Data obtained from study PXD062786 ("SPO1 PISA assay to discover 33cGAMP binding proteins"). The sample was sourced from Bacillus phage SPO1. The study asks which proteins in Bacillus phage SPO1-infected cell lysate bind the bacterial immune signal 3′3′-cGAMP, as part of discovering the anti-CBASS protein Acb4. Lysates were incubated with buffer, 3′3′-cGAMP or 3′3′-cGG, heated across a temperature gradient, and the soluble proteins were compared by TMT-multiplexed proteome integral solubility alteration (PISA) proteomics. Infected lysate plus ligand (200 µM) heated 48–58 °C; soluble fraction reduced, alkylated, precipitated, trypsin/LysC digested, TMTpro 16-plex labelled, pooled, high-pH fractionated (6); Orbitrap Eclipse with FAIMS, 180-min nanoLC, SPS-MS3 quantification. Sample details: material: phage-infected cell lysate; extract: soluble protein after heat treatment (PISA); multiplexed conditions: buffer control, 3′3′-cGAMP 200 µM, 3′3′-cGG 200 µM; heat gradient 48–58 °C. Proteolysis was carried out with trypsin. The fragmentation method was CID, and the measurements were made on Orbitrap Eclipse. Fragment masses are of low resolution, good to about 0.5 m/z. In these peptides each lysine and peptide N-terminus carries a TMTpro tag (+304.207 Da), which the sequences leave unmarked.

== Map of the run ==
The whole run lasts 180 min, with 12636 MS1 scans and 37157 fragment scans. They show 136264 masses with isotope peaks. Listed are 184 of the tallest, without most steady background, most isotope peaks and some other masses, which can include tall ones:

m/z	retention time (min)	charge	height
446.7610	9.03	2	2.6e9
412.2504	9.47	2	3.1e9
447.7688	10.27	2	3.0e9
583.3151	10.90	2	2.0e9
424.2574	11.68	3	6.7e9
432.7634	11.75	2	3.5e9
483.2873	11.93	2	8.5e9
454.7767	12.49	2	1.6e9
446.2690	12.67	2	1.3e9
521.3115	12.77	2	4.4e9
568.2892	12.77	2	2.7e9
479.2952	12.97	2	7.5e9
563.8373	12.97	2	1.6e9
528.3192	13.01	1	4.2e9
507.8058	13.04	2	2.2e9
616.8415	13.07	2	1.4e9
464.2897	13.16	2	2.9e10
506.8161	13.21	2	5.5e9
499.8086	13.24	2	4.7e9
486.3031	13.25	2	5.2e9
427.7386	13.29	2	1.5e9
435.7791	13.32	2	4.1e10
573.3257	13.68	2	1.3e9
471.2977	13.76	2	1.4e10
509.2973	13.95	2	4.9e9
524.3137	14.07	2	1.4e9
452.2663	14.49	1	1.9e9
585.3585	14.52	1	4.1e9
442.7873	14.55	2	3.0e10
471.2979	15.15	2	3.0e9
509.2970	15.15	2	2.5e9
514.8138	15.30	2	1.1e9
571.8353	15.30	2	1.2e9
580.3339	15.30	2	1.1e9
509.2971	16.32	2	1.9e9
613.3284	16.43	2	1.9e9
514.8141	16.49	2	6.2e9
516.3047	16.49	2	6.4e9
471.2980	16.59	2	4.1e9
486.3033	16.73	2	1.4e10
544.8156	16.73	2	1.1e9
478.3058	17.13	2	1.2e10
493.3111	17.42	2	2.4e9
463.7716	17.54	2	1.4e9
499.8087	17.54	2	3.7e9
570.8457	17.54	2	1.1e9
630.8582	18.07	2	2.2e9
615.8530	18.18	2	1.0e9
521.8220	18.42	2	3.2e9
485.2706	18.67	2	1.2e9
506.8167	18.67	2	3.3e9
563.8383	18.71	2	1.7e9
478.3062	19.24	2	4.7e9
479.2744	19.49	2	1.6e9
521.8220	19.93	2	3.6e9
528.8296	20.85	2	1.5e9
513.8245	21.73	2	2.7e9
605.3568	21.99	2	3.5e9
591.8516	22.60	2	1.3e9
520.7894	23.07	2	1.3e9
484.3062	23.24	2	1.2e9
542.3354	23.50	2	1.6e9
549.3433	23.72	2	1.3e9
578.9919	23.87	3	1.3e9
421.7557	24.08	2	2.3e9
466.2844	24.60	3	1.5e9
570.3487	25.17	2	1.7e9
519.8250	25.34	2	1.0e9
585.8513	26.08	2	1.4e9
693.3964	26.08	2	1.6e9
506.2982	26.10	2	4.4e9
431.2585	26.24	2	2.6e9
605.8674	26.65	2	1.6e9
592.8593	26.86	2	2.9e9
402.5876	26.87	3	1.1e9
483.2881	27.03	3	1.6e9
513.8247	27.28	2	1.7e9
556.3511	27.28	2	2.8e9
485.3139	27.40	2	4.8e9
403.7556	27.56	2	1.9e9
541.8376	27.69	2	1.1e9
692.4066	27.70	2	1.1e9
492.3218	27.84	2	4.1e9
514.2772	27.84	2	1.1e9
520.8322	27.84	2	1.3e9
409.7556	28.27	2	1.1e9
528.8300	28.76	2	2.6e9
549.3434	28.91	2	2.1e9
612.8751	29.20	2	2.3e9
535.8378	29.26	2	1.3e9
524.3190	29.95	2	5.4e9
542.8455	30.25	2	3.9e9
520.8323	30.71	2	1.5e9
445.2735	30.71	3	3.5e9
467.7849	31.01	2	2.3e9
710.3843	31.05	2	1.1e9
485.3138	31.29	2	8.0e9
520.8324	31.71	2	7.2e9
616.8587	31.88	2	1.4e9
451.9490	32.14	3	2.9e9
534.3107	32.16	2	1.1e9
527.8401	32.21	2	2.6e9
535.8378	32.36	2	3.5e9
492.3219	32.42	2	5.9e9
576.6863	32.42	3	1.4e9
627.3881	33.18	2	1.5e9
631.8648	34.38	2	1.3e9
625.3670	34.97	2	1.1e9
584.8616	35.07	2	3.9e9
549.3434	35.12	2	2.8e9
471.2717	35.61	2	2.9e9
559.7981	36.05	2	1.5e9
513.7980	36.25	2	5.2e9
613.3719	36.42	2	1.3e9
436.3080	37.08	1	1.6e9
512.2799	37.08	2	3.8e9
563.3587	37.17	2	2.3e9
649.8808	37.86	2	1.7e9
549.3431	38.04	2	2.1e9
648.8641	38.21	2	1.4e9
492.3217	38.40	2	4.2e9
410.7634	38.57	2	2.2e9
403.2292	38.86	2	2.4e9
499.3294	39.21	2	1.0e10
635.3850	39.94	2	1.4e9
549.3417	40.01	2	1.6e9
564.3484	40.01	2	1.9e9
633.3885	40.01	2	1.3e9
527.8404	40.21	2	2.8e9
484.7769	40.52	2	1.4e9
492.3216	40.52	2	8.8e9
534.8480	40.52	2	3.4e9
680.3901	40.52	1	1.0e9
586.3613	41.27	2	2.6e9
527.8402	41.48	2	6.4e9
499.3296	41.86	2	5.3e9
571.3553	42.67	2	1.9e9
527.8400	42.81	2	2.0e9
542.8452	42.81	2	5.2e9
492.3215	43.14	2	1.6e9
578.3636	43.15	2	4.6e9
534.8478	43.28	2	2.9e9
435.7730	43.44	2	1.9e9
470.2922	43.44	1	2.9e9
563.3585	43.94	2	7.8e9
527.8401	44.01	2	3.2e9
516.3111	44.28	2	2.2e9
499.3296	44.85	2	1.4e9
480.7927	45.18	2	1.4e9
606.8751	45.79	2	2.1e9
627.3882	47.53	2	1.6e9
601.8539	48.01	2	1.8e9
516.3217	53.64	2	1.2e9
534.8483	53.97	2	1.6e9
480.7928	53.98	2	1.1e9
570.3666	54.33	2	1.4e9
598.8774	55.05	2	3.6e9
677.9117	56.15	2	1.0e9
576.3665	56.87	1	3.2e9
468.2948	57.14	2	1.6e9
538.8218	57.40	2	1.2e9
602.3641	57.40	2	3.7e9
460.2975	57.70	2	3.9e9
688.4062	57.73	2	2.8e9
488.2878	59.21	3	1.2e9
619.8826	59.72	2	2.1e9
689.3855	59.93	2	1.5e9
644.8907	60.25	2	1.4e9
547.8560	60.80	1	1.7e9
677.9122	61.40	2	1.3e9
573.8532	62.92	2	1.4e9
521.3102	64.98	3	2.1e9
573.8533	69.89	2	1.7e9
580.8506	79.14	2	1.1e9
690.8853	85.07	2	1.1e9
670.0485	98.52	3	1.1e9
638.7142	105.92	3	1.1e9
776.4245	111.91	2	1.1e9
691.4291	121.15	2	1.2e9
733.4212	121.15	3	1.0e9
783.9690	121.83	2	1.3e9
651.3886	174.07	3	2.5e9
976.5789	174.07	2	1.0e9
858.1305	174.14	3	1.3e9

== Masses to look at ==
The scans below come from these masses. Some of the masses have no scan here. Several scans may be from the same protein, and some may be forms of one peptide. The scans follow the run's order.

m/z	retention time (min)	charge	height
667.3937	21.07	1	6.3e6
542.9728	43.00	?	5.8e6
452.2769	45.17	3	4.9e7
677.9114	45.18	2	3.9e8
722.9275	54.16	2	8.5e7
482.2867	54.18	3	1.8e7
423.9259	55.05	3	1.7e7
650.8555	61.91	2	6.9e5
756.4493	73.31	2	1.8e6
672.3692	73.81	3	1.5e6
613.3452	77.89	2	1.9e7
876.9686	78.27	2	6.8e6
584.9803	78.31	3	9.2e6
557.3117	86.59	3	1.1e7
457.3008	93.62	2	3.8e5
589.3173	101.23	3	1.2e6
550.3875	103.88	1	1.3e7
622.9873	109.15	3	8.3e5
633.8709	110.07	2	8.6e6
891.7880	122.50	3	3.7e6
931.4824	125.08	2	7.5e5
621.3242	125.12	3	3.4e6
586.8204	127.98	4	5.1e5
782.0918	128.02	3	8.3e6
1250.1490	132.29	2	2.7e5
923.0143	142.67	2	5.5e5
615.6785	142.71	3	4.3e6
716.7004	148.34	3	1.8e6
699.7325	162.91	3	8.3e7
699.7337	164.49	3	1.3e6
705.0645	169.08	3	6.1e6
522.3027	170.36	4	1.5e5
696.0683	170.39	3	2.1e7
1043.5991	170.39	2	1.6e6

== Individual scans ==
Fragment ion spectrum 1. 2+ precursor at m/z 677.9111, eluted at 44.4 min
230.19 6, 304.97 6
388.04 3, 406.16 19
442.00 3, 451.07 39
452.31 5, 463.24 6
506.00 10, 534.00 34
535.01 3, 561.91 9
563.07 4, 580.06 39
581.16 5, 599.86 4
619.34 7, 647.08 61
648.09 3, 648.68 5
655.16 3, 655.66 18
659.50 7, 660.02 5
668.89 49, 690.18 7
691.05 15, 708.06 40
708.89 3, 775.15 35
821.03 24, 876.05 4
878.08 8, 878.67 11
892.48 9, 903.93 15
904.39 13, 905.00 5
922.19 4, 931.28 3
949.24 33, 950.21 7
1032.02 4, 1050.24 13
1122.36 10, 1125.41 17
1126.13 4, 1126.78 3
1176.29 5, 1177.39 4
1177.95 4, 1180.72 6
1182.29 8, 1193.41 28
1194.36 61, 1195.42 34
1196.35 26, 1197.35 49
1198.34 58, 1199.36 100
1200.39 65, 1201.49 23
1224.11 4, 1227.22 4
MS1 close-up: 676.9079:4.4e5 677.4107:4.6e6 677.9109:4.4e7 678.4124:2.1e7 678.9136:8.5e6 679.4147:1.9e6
Annotation:
451.07 y1
580.06 y2
708.06 y3
821.03 y4
949.24 y6
406.16 b1
534.00 b3
647.08 b4
775.15 b5
904.39 b6
690.18 y3-H2O
691.05 y3-NH3
931.28 y6-H2O
506.00 a3
668.89 p-H2O++
535.01 b3 iso1
581.16 y2 iso1
648.09 b4 iso1
708.89 y3 iso1
950.21 y6 iso1
Candidate peptides:
1. TGAIQEK, high

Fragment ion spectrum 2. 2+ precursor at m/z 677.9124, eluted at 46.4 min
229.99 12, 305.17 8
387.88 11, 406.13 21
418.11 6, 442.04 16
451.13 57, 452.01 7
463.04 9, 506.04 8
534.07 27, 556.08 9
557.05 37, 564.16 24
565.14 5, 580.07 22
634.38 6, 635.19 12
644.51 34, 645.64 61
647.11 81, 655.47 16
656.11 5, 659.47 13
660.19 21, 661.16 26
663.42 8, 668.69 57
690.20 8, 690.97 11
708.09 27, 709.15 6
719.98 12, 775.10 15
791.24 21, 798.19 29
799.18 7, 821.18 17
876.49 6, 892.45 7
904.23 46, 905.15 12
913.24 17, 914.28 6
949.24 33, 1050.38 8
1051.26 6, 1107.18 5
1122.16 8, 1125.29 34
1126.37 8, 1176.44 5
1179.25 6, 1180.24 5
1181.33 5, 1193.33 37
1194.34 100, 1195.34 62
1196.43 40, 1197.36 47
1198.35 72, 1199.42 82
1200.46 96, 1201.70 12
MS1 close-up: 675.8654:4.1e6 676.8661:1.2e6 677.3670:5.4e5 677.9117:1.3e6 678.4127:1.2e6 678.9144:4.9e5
The same precursor as scan 1, but 2 min later. Recurring here: that scan's b4, b5, b6, y1, y2, y3, y4 and y6.
Annotation:
451.13 y1
580.07 y2
708.09 y3
821.18 y4
892.45 y5
949.24 y6
406.13 b1
463.04 b2
534.07 b3
647.11 b4
775.10 b5
904.23 b6
690.20 y3-H2O
506.04 a3
668.69 p-H2O++
452.01 y1 iso1
709.15 y3 iso1
905.15 b6 iso1
Candidate peptides:
1. TGAIQEK, high

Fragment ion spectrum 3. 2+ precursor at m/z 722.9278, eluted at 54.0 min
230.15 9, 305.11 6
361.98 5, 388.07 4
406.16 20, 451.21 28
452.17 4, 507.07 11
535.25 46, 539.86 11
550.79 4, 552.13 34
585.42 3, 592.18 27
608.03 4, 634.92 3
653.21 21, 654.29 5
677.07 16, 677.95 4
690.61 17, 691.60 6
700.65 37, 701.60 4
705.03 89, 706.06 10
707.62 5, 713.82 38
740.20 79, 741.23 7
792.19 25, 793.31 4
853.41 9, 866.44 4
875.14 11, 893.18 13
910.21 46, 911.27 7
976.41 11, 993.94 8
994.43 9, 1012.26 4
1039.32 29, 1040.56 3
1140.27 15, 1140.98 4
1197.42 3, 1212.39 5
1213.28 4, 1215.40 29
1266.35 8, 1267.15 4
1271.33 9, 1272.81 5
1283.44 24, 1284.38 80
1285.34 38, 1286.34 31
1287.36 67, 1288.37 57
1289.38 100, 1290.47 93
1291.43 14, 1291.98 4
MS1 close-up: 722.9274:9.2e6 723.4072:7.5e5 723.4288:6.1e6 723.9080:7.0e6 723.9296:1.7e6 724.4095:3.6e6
Annotation:
451.21 y1
552.13 y2
653.21 y3
740.20 y4
853.41 y5
910.21 y6
1039.32 y7
406.16 b1
535.25 b2
592.18 b3
705.03 b4
792.19 b5
893.18 b6
994.43 b7
875.14 b6-H2O
976.41 b7-H2O
507.07 a2
713.82 p-H2O++
452.17 y1 iso1
654.29 y3 iso1
706.06 b4 iso1
741.23 y4 iso1
793.31 b5 iso1
911.27 y6 iso1
Candidate peptides:
1. TEGISTTK, high

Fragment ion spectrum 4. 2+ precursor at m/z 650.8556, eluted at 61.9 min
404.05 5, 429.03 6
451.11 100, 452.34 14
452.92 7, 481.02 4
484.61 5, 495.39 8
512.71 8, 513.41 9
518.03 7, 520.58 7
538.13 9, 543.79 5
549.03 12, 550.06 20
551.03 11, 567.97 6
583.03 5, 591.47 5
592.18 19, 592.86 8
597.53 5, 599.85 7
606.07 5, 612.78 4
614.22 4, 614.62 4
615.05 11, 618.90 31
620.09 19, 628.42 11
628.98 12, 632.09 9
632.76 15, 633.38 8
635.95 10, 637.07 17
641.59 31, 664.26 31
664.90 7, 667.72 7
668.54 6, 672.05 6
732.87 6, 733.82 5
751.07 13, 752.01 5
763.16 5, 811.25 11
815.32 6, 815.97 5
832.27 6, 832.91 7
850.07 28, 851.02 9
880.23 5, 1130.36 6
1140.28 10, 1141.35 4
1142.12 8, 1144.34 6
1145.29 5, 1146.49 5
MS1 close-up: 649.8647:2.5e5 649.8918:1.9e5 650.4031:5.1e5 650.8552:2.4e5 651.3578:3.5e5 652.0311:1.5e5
Annotation: -
Candidate peptides: no reliable match

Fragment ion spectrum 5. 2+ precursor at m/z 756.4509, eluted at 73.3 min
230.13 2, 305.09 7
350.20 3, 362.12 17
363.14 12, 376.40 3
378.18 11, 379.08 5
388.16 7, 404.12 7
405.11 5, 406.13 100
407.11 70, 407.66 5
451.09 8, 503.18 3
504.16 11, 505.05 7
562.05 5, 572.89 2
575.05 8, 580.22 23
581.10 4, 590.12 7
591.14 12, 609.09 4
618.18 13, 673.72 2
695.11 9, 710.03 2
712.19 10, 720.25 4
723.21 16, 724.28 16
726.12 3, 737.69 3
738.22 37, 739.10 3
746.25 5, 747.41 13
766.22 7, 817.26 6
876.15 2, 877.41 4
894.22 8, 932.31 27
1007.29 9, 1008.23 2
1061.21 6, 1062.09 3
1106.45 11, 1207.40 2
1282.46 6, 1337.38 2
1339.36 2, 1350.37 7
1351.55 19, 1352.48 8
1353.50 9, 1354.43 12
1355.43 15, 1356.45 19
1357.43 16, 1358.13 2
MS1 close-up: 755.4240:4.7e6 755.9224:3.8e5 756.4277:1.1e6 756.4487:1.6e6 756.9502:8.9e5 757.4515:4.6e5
Annotation:
451.09 y1
580.22 y2
695.11 y3
766.22 y4
894.22 y5
1007.29 y6
504.16 y6++
1106.45 y7
406.13 b1
618.18 b3
746.25 b4
817.26 b5
932.31 b6
1061.21 b7
562.05 y2-H2O
876.15 y5-H2O
877.41 y5-NH3
378.18 a1
590.12 a3
747.41 p-H2O++
581.10 y2 iso1
1008.23 y6 iso1
1062.09 b7 iso1
Candidate peptides:
1. TVLQADEK, high

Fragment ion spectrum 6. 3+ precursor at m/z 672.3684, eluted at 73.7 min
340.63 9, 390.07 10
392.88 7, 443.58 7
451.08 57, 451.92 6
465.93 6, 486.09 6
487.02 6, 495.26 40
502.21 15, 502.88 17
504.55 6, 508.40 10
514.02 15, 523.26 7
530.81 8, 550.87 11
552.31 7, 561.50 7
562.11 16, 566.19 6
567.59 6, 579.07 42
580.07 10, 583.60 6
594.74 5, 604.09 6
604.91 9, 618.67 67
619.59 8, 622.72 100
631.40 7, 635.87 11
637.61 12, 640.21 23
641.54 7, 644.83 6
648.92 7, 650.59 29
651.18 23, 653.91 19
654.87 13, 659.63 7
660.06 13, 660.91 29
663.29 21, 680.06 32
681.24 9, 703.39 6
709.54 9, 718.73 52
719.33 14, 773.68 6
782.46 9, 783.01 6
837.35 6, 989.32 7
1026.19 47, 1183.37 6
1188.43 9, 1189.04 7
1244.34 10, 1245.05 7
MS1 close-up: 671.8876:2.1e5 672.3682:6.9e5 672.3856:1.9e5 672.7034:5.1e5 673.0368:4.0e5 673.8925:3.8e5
Annotation:
451.08 y1
579.07 y2
680.06 y3
340.63 y3++
390.07 y4++
989.32 y6
495.26 y6++
1026.19 b6
514.02 b6++
618.67 b8++
718.73 b10++
486.09 y6-H2O++
504.55 b6-H2O++
562.11 b7++ or y2-NH3
782.46 y11++ or b11++
580.07 y2 iso1
681.24 y3 iso1
Candidate peptides:
1. M[Oxidation]ETSQEPLVTQK, high

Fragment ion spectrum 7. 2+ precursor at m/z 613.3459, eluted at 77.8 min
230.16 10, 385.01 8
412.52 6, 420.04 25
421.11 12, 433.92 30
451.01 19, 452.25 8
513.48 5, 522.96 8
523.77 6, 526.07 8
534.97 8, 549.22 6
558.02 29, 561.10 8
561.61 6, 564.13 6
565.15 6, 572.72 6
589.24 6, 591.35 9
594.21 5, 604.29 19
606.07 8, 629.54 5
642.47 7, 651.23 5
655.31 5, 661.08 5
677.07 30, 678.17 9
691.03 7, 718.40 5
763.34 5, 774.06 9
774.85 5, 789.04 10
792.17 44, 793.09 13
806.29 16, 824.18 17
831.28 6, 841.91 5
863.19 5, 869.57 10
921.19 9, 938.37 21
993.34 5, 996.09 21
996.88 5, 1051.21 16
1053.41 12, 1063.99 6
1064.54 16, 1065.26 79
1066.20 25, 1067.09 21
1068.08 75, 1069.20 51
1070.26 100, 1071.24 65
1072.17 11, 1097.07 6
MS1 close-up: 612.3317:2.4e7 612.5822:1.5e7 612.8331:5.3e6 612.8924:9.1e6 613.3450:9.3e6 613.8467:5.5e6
Annotation:
549.22 y4
691.03 y6
792.17 y7
433.92 b1
534.97 b2
606.07 b3
677.07 b4
824.18 b5
938.37 b6
1051.21 b7
385.01 y3-NH3
806.29 b5-H2O
921.19 b6-NH3
604.29 p-H2O++
678.17 b4 iso1
793.09 y7 iso1
Candidate peptides:
1. ETAAFNLR, high

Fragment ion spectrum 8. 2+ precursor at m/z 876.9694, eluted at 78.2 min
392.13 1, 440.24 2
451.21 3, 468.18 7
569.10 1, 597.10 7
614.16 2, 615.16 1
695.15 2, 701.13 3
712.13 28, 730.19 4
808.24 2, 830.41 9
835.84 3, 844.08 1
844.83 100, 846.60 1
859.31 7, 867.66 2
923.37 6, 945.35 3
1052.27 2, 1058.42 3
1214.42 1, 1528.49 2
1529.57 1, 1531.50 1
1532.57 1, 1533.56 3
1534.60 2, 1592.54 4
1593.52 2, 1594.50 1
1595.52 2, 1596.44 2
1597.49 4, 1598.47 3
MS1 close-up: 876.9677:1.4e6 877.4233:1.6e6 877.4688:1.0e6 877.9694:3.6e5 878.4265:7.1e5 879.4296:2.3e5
Annotation:
451.21 y1
701.13 y3
830.41 y4
945.35 y5
1058.42 y6
392.13 b1
695.15 b4
808.24 b5
923.37 b6
597.10 y2-NH3
Candidate peptides:
1. SM[Oxidation]GVIDESYK, high

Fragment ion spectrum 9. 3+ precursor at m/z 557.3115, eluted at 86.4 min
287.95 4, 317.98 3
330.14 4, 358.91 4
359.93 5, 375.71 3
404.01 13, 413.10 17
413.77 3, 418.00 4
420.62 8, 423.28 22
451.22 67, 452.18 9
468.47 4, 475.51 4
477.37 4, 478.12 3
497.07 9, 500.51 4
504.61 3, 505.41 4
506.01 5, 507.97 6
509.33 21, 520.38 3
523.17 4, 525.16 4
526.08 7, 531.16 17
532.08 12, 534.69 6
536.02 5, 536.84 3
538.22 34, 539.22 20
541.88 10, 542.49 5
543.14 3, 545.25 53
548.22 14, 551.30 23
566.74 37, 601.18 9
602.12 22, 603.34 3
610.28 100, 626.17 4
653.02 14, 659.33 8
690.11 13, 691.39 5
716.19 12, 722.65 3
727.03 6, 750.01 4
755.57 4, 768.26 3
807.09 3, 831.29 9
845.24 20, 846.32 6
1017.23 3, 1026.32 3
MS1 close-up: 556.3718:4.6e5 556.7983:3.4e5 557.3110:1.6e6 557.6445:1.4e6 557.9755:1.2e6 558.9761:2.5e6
Annotation:
451.22 y1
538.22 y2
653.02 y3
768.26 y4
413.10 y5++
506.01 y7++
534.69 y8++
418.00 b1
531.16 b2
602.12 b3
659.33 b4
716.19 b5
845.24 b6
423.28 b6++
1017.23 b8
509.33 b8++
566.74 b9++
610.28 b10++
404.01 y5-H2O++
497.07 y7-H2O++
601.18 b10-H2O++
551.30 p-H2O+++
452.18 y1 iso1
846.32 b6 iso1
Candidate peptides:
1. LLAGGEGDDSK, high

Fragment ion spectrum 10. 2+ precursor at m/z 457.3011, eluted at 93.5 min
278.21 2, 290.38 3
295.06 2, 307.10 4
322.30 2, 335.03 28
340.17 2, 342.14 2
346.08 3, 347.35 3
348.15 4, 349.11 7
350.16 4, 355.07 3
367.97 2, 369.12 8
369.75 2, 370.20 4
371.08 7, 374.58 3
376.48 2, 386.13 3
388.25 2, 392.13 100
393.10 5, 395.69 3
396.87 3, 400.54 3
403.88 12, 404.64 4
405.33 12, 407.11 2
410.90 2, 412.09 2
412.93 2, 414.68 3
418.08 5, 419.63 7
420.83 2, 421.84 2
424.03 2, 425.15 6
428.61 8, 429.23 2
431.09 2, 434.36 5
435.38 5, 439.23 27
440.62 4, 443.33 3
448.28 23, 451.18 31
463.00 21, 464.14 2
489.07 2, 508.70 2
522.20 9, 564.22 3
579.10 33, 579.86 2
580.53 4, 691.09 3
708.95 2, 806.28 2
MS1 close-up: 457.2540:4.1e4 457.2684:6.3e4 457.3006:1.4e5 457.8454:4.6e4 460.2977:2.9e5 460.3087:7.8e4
Annotation: -
Candidate peptides: no peptide assigned

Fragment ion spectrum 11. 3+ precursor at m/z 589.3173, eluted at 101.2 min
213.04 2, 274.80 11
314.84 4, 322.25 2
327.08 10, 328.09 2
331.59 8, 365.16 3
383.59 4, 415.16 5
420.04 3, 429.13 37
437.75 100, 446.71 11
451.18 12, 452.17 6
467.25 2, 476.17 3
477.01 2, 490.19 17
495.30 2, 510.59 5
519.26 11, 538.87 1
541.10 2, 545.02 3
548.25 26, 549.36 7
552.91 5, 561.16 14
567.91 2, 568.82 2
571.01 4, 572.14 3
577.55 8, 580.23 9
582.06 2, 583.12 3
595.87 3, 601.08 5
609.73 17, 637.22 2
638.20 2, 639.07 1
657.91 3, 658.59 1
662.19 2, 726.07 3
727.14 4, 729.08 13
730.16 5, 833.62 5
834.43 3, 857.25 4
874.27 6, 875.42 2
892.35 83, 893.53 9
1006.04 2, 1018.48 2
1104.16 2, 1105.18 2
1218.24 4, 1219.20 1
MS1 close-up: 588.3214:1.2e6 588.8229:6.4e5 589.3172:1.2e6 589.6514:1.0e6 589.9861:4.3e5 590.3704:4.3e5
Annotation:
451.18 y1
548.25 y2
274.80 y2++
662.19 y3
331.59 y3++
437.75 y5++
519.26 y6++
582.06 b2
892.35 b4
446.71 b4++
609.73 b7++
429.13 y5-H2O++ or y5-NH3++
549.36 y2 iso1
893.53 b4 iso1
Candidate peptides:
1. NYFYPDNPK, high

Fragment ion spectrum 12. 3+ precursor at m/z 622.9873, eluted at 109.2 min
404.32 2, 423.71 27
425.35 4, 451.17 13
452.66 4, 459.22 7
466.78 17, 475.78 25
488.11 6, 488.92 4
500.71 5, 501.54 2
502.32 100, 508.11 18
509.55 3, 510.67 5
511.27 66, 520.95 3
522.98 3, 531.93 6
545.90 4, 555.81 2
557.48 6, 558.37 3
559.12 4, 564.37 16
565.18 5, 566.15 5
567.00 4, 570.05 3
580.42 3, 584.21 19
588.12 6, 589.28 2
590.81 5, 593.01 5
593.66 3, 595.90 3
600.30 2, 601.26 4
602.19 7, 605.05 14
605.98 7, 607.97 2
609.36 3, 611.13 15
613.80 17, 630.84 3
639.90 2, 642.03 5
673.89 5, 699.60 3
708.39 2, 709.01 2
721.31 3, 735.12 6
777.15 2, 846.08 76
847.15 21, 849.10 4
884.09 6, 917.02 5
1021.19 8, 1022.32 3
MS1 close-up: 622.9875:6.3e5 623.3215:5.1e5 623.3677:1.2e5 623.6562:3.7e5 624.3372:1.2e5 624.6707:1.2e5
Annotation:
846.08 y7
423.71 y7++
588.12 b3
735.12 b4
475.78 b6++
1021.19 b7
511.27 b7++
502.32 b7-H2O++
589.28 b3 iso1
847.15 y7 iso1
1022.32 b7 iso1
Candidate peptides:
1. VALFNTAPDNSEER, high

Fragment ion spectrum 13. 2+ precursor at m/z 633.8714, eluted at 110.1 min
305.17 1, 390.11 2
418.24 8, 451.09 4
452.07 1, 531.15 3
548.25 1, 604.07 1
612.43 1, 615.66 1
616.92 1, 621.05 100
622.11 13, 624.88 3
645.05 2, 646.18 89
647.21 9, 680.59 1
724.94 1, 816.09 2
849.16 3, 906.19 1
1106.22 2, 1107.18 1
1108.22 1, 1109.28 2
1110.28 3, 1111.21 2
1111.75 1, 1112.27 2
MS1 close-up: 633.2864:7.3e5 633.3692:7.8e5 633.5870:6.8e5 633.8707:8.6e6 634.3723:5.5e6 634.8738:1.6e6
Annotation:
621.05 y5
849.16 y7
418.24 b1
531.15 b2
646.18 b3
624.88 p-H2O++
622.11 y5 iso1
647.21 b3 iso1
Candidate peptides:
1. ILDPYSVR, fairly high

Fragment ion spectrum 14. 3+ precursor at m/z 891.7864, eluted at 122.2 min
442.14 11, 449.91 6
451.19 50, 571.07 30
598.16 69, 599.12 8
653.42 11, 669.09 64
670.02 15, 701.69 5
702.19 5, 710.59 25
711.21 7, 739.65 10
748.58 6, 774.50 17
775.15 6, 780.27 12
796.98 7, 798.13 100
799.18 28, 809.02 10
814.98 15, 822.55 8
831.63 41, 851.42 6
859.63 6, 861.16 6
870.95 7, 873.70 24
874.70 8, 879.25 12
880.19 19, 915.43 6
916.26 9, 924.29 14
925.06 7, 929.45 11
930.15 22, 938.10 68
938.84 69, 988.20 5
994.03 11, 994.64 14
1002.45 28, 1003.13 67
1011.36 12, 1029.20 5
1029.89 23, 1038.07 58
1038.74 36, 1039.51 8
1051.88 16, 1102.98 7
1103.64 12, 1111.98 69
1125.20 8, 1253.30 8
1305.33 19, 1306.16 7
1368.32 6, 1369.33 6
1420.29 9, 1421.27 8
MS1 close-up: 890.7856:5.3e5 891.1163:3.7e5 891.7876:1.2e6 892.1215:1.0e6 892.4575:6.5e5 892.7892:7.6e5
Annotation:
451.19 y1
598.16 y2
669.09 y3
798.13 y4
1011.36 y6
1125.20 y7
1253.30 y8
1368.32 y9
748.58 y10++
1051.88 y15++
442.14 b1
571.07 b2
814.98 b4
916.26 b5
1305.33 b8
653.42 b8++
1420.29 b9
710.59 b9++
774.50 b10++
831.63 b11++
938.84 b13++
1038.07 b15++
1111.98 b16++
780.27 y4-H2O
739.65 y10-H2O++
701.69 b9-H2O++
1029.20 b15-H2O++
879.25 y12++ or y5-H2O
1003.13 y14++ or b14++
599.12 y2 iso1
670.02 y3 iso1
799.18 y4 iso1
1306.16 b8 iso1
1421.27 b9 iso1
Candidate peptides:
1. HEPFTNFQDQNNVEAFK, high

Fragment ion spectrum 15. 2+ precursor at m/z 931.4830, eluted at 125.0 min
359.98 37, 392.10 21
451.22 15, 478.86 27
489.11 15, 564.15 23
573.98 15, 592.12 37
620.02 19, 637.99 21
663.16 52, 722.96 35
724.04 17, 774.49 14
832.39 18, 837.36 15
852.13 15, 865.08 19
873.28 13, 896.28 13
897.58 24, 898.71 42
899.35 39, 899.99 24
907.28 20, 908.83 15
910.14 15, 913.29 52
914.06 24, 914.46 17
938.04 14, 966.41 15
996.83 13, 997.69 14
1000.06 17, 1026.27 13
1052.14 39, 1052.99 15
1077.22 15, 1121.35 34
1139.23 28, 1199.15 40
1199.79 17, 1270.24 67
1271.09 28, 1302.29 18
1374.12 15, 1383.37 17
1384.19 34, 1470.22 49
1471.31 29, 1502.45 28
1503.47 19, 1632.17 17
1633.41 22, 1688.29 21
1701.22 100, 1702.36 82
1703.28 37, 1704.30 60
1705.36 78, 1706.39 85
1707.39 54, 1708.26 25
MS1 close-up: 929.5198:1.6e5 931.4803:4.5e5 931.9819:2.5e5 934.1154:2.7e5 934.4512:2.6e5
Annotation:
359.98 y3
489.11 y4
722.96 y6
1052.14 y9
1199.15 y10
1270.24 y11
1383.37 y12
392.10 b1
478.86 b2
592.12 b3
663.16 b4
1026.27 b7
1139.23 b8
1302.29 b9
1502.45 b11
573.98 b3-H2O
907.28 b6-H2O
1121.35 b8-H2O
564.15 a3
724.04 y6 iso1
1052.99 y9 iso1
1271.09 y11 iso1
1503.47 b11 iso1
Candidate peptides:
1. SSLAFDTIYAEGQR, high

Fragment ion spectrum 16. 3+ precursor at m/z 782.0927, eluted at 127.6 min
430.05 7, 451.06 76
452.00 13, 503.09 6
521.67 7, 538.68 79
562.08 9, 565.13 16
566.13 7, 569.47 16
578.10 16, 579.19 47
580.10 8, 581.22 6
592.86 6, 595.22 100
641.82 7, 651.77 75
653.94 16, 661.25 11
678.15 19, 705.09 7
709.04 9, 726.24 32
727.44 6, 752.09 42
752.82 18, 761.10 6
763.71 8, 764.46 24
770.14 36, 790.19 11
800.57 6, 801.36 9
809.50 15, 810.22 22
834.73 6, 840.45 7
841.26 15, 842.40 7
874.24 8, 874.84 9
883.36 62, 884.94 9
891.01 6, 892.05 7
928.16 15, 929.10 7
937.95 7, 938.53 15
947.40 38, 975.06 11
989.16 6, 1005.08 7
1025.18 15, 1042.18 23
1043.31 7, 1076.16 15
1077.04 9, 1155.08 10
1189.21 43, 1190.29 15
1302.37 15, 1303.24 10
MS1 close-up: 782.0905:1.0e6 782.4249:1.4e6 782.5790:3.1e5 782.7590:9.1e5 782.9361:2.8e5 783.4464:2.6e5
Annotation:
451.06 y1
579.19 y2
726.24 y3
841.26 y4
928.16 y5
1042.18 y6
521.67 y6++
578.10 y7++
891.01 b5
1005.08 b6
1076.16 b7
538.68 b7++
1189.21 b8
595.22 b8++
1302.37 b9
651.77 b9++
752.09 b11++
810.22 b12++
883.36 b13++
947.40 b14++
562.08 y2-NH3
1025.18 y6-NH3
800.57 b12-H2O++
661.25 b3 or y9-H2O++
709.04 b10++ or y3-NH3
874.24 b5-NH3 or b13-H2O++
452.00 y1 iso1
580.10 y2 iso1
929.10 y5 iso1
1043.31 y6 iso1
1077.04 b7 iso1
1190.29 b8 iso1
1303.24 b9 iso1
Candidate peptides:
1. QVETENAILNSDFQK, high

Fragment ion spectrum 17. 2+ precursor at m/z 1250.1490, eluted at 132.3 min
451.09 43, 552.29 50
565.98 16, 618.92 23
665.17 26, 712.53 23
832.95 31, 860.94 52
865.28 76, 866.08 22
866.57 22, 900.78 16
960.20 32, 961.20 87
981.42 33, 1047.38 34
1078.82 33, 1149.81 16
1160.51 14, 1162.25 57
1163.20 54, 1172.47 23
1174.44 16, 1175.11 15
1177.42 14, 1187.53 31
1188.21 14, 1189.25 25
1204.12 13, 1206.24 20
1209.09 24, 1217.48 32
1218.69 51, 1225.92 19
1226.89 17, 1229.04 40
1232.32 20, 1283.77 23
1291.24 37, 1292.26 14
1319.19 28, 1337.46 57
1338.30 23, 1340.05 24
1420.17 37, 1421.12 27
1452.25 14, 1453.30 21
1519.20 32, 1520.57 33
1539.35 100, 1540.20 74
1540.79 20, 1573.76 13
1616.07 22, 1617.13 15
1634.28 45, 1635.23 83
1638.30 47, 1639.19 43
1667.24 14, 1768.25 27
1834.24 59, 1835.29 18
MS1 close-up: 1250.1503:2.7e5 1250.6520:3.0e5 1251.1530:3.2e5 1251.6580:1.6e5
Annotation:
451.09 y1
552.29 y2
665.17 y3
865.28 y5
1337.46 y9
1539.35 y11
618.92 b3
960.20 b6
1047.38 b7
1162.25 b8
1291.24 b9
866.08 y5 iso1
1292.26 b9 iso1
1338.30 y9 iso1
1540.20 y11 iso1
Candidate peptides:
1. AENLEVSDEEVDAELTK, high

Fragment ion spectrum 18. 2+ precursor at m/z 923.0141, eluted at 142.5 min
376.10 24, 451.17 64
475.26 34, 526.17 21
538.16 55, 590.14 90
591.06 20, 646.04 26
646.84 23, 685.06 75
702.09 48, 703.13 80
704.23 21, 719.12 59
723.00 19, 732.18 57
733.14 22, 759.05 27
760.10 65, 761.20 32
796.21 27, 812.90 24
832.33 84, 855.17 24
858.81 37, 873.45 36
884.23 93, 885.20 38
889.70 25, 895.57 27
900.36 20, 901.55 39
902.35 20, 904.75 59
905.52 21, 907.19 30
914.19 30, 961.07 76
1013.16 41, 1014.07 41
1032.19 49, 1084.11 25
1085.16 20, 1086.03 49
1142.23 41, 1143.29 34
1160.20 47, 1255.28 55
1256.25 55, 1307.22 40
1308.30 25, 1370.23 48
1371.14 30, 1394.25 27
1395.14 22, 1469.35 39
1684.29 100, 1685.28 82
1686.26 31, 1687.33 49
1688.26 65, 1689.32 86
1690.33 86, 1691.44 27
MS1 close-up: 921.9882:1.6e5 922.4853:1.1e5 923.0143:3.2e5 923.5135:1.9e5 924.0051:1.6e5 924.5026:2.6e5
Annotation:
451.17 y1
538.16 y2
685.06 y3
884.23 y5
1013.16 y6
1255.28 y8
1370.23 y9
1469.35 y10
376.10 b1
475.26 b2
590.14 b3
719.12 b4
832.33 b5
961.07 b6
1032.19 b7
1160.20 b8
1307.22 b9
1394.25 b10
796.21 y4-NH3
591.06 b3 iso1
885.20 y5 iso1
1256.25 y8 iso1
1308.30 b9 iso1
1371.14 y9 iso1
1395.14 b10 iso1
Candidate peptides:
1. AVDEIEAQFSK, high

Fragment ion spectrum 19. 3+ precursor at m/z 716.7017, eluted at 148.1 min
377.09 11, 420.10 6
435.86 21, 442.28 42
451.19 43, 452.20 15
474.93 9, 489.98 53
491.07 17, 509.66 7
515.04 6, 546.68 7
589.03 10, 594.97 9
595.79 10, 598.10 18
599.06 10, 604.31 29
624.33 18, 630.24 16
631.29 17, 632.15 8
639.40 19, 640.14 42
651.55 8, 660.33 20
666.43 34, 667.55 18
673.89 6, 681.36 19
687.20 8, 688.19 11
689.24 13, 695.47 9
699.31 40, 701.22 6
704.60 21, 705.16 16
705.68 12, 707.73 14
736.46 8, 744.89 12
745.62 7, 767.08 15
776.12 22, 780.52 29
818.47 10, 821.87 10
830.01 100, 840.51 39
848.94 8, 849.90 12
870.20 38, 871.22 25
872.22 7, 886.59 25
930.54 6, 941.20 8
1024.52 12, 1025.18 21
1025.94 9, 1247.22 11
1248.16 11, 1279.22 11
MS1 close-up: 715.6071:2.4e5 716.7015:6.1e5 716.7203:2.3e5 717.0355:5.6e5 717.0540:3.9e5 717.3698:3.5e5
Annotation:
377.09 y3
489.98 y4
589.03 y5
660.33 y6
870.20 y8
941.20 y9
420.10 b1
630.24 b3
687.20 b4
546.68 b8++
604.31 b9++
640.14 b10++
744.89 b12++
780.52 b13++
830.01 b14++
886.59 b15++
688.19 b11++ or y13++
491.07 y4 iso1
871.22 y8 iso1
Candidate peptides:
1. DPLGSM[Oxidation]GNDAPLAVLSDR, fairly high

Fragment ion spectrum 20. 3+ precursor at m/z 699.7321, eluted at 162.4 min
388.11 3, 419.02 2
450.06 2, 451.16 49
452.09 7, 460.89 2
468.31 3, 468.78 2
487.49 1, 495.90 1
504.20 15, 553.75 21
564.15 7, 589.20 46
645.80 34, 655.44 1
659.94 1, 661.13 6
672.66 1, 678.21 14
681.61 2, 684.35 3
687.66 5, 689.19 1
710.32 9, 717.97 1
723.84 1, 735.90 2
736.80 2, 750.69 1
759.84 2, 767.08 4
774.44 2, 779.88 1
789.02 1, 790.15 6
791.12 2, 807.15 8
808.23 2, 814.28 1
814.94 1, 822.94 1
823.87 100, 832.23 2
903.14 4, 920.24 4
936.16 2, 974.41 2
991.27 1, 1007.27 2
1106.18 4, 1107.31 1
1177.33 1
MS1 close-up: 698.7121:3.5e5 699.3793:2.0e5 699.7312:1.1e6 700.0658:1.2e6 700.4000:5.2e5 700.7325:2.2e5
Annotation:
451.16 y1
564.15 y2
678.21 y3
807.15 y4
920.24 y5
1007.27 b7
504.20 b7++
1106.18 b8
553.75 b8++
589.20 b9++
645.80 b10++
710.32 b11++
767.08 b12++
823.87 b13++
661.13 y3-NH3
790.15 y4-NH3
452.09 y1 iso1
791.12 y4-NH3 iso1
808.23 y4 iso1
1107.31 b8 iso1
Candidate peptides:
1. GM[Oxidation]EQAVAVAIENLK, high

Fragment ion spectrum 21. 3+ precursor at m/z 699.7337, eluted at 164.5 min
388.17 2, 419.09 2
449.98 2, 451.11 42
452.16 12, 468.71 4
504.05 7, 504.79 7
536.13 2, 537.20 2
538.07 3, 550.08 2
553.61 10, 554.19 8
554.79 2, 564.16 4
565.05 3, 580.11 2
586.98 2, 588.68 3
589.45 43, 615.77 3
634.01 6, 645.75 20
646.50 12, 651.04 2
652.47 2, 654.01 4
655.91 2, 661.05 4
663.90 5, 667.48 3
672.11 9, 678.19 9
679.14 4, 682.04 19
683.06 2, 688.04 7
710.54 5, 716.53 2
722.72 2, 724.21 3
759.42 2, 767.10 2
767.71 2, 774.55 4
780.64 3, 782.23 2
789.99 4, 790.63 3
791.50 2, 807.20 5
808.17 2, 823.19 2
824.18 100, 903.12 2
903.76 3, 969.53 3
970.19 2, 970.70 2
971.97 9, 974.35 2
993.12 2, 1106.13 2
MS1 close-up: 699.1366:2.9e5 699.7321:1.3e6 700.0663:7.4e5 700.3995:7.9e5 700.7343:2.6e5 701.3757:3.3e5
Same precursor as scan 20, but 2 min later. The peaks in common include scan 20's b8++, b9++, b10++, b13++, y1, y2, y3 and y4.
Annotation:
451.11 y1
564.16 y2
678.19 y3
807.20 y4
553.61 b8++
589.45 b9++
645.75 b10++
824.18 b13++
452.16 y1 iso1
679.14 y3 iso1
808.17 y4 iso1
Candidate peptides:
1. GM[Oxidation]EQAVAVAIENLK, fairly high

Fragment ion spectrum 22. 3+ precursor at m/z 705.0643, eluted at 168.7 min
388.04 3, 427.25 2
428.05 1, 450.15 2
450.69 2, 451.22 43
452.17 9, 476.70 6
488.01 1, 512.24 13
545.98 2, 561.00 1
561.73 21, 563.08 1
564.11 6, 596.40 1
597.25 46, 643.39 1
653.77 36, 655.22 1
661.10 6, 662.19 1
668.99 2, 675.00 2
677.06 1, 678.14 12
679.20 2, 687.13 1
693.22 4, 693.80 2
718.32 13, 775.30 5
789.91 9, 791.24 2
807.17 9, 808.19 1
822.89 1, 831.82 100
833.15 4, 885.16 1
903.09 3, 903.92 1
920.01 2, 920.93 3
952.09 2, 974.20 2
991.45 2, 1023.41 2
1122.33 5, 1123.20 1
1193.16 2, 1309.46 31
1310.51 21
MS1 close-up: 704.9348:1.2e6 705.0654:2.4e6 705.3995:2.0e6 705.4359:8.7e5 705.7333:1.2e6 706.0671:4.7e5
Annotation: -
Candidate peptides: none found

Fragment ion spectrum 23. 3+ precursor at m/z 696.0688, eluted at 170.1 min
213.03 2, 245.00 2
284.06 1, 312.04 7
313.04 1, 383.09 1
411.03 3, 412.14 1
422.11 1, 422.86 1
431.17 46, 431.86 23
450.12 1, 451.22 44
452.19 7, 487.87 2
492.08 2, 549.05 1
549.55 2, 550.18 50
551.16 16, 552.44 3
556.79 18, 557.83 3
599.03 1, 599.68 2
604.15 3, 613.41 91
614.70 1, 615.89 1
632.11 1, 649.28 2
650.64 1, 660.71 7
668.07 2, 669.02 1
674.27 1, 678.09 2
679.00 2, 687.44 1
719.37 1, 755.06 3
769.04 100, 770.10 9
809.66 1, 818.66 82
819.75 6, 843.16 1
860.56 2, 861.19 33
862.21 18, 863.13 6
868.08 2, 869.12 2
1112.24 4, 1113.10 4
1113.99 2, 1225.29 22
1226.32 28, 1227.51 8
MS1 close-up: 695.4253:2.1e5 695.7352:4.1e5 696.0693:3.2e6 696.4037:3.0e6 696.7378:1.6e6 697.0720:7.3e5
Annotation:
451.22 y1
550.18 y2
649.28 y3
861.19 y5
431.17 y5++
552.44 y7++
668.07 b3
755.06 b4
1112.24 b7
556.79 b7++
1225.29 b8
613.41 b8++
769.04 b11++
818.66 b12++
604.15 b8-H2O++
452.19 y1 iso1
551.16 y2 iso1
669.02 b3 iso1
862.21 y5 iso1
Candidate peptides:
1. TYVSIDEIPDVVK, high

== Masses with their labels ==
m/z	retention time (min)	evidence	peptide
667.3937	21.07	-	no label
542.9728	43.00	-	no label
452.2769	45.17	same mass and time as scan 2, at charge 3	TGAIQEK
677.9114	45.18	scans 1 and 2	TGAIQEK
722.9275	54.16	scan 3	TEGISTTK
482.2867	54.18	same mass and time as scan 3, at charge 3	TEGISTTK
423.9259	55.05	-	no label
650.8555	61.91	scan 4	no label
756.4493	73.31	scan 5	TVLQADEK
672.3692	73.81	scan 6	M[Oxidation]ETSQEPLVTQK
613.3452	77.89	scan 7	ETAAFNLR
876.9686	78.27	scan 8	SM[Oxidation]GVIDESYK
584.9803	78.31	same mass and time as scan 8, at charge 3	SM[Oxidation]GVIDESYK
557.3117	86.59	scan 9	LLAGGEGDDSK
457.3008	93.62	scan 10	no label
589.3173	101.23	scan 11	NYFYPDNPK
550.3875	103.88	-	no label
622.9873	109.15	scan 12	VALFNTAPDNSEER
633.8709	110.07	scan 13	ILDPYSVR
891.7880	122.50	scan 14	HEPFTNFQDQNNVEAFK
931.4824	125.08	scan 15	SSLAFDTIYAEGQR
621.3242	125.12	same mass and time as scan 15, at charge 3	SSLAFDTIYAEGQR
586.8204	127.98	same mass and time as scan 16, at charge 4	QVETENAILNSDFQK
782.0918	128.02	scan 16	QVETENAILNSDFQK
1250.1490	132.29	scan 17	AENLEVSDEEVDAELTK
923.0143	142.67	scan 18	AVDEIEAQFSK
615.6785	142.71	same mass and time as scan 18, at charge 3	AVDEIEAQFSK
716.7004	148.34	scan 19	DPLGSM[Oxidation]GNDAPLAVLSDR
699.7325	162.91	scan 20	GM[Oxidation]EQAVAVAIENLK
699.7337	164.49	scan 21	GM[Oxidation]EQAVAVAIENLK
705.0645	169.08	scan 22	no label
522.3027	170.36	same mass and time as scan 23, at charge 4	TYVSIDEIPDVVK
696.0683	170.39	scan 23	TYVSIDEIPDVVK
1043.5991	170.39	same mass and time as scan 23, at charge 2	TYVSIDEIPDVVK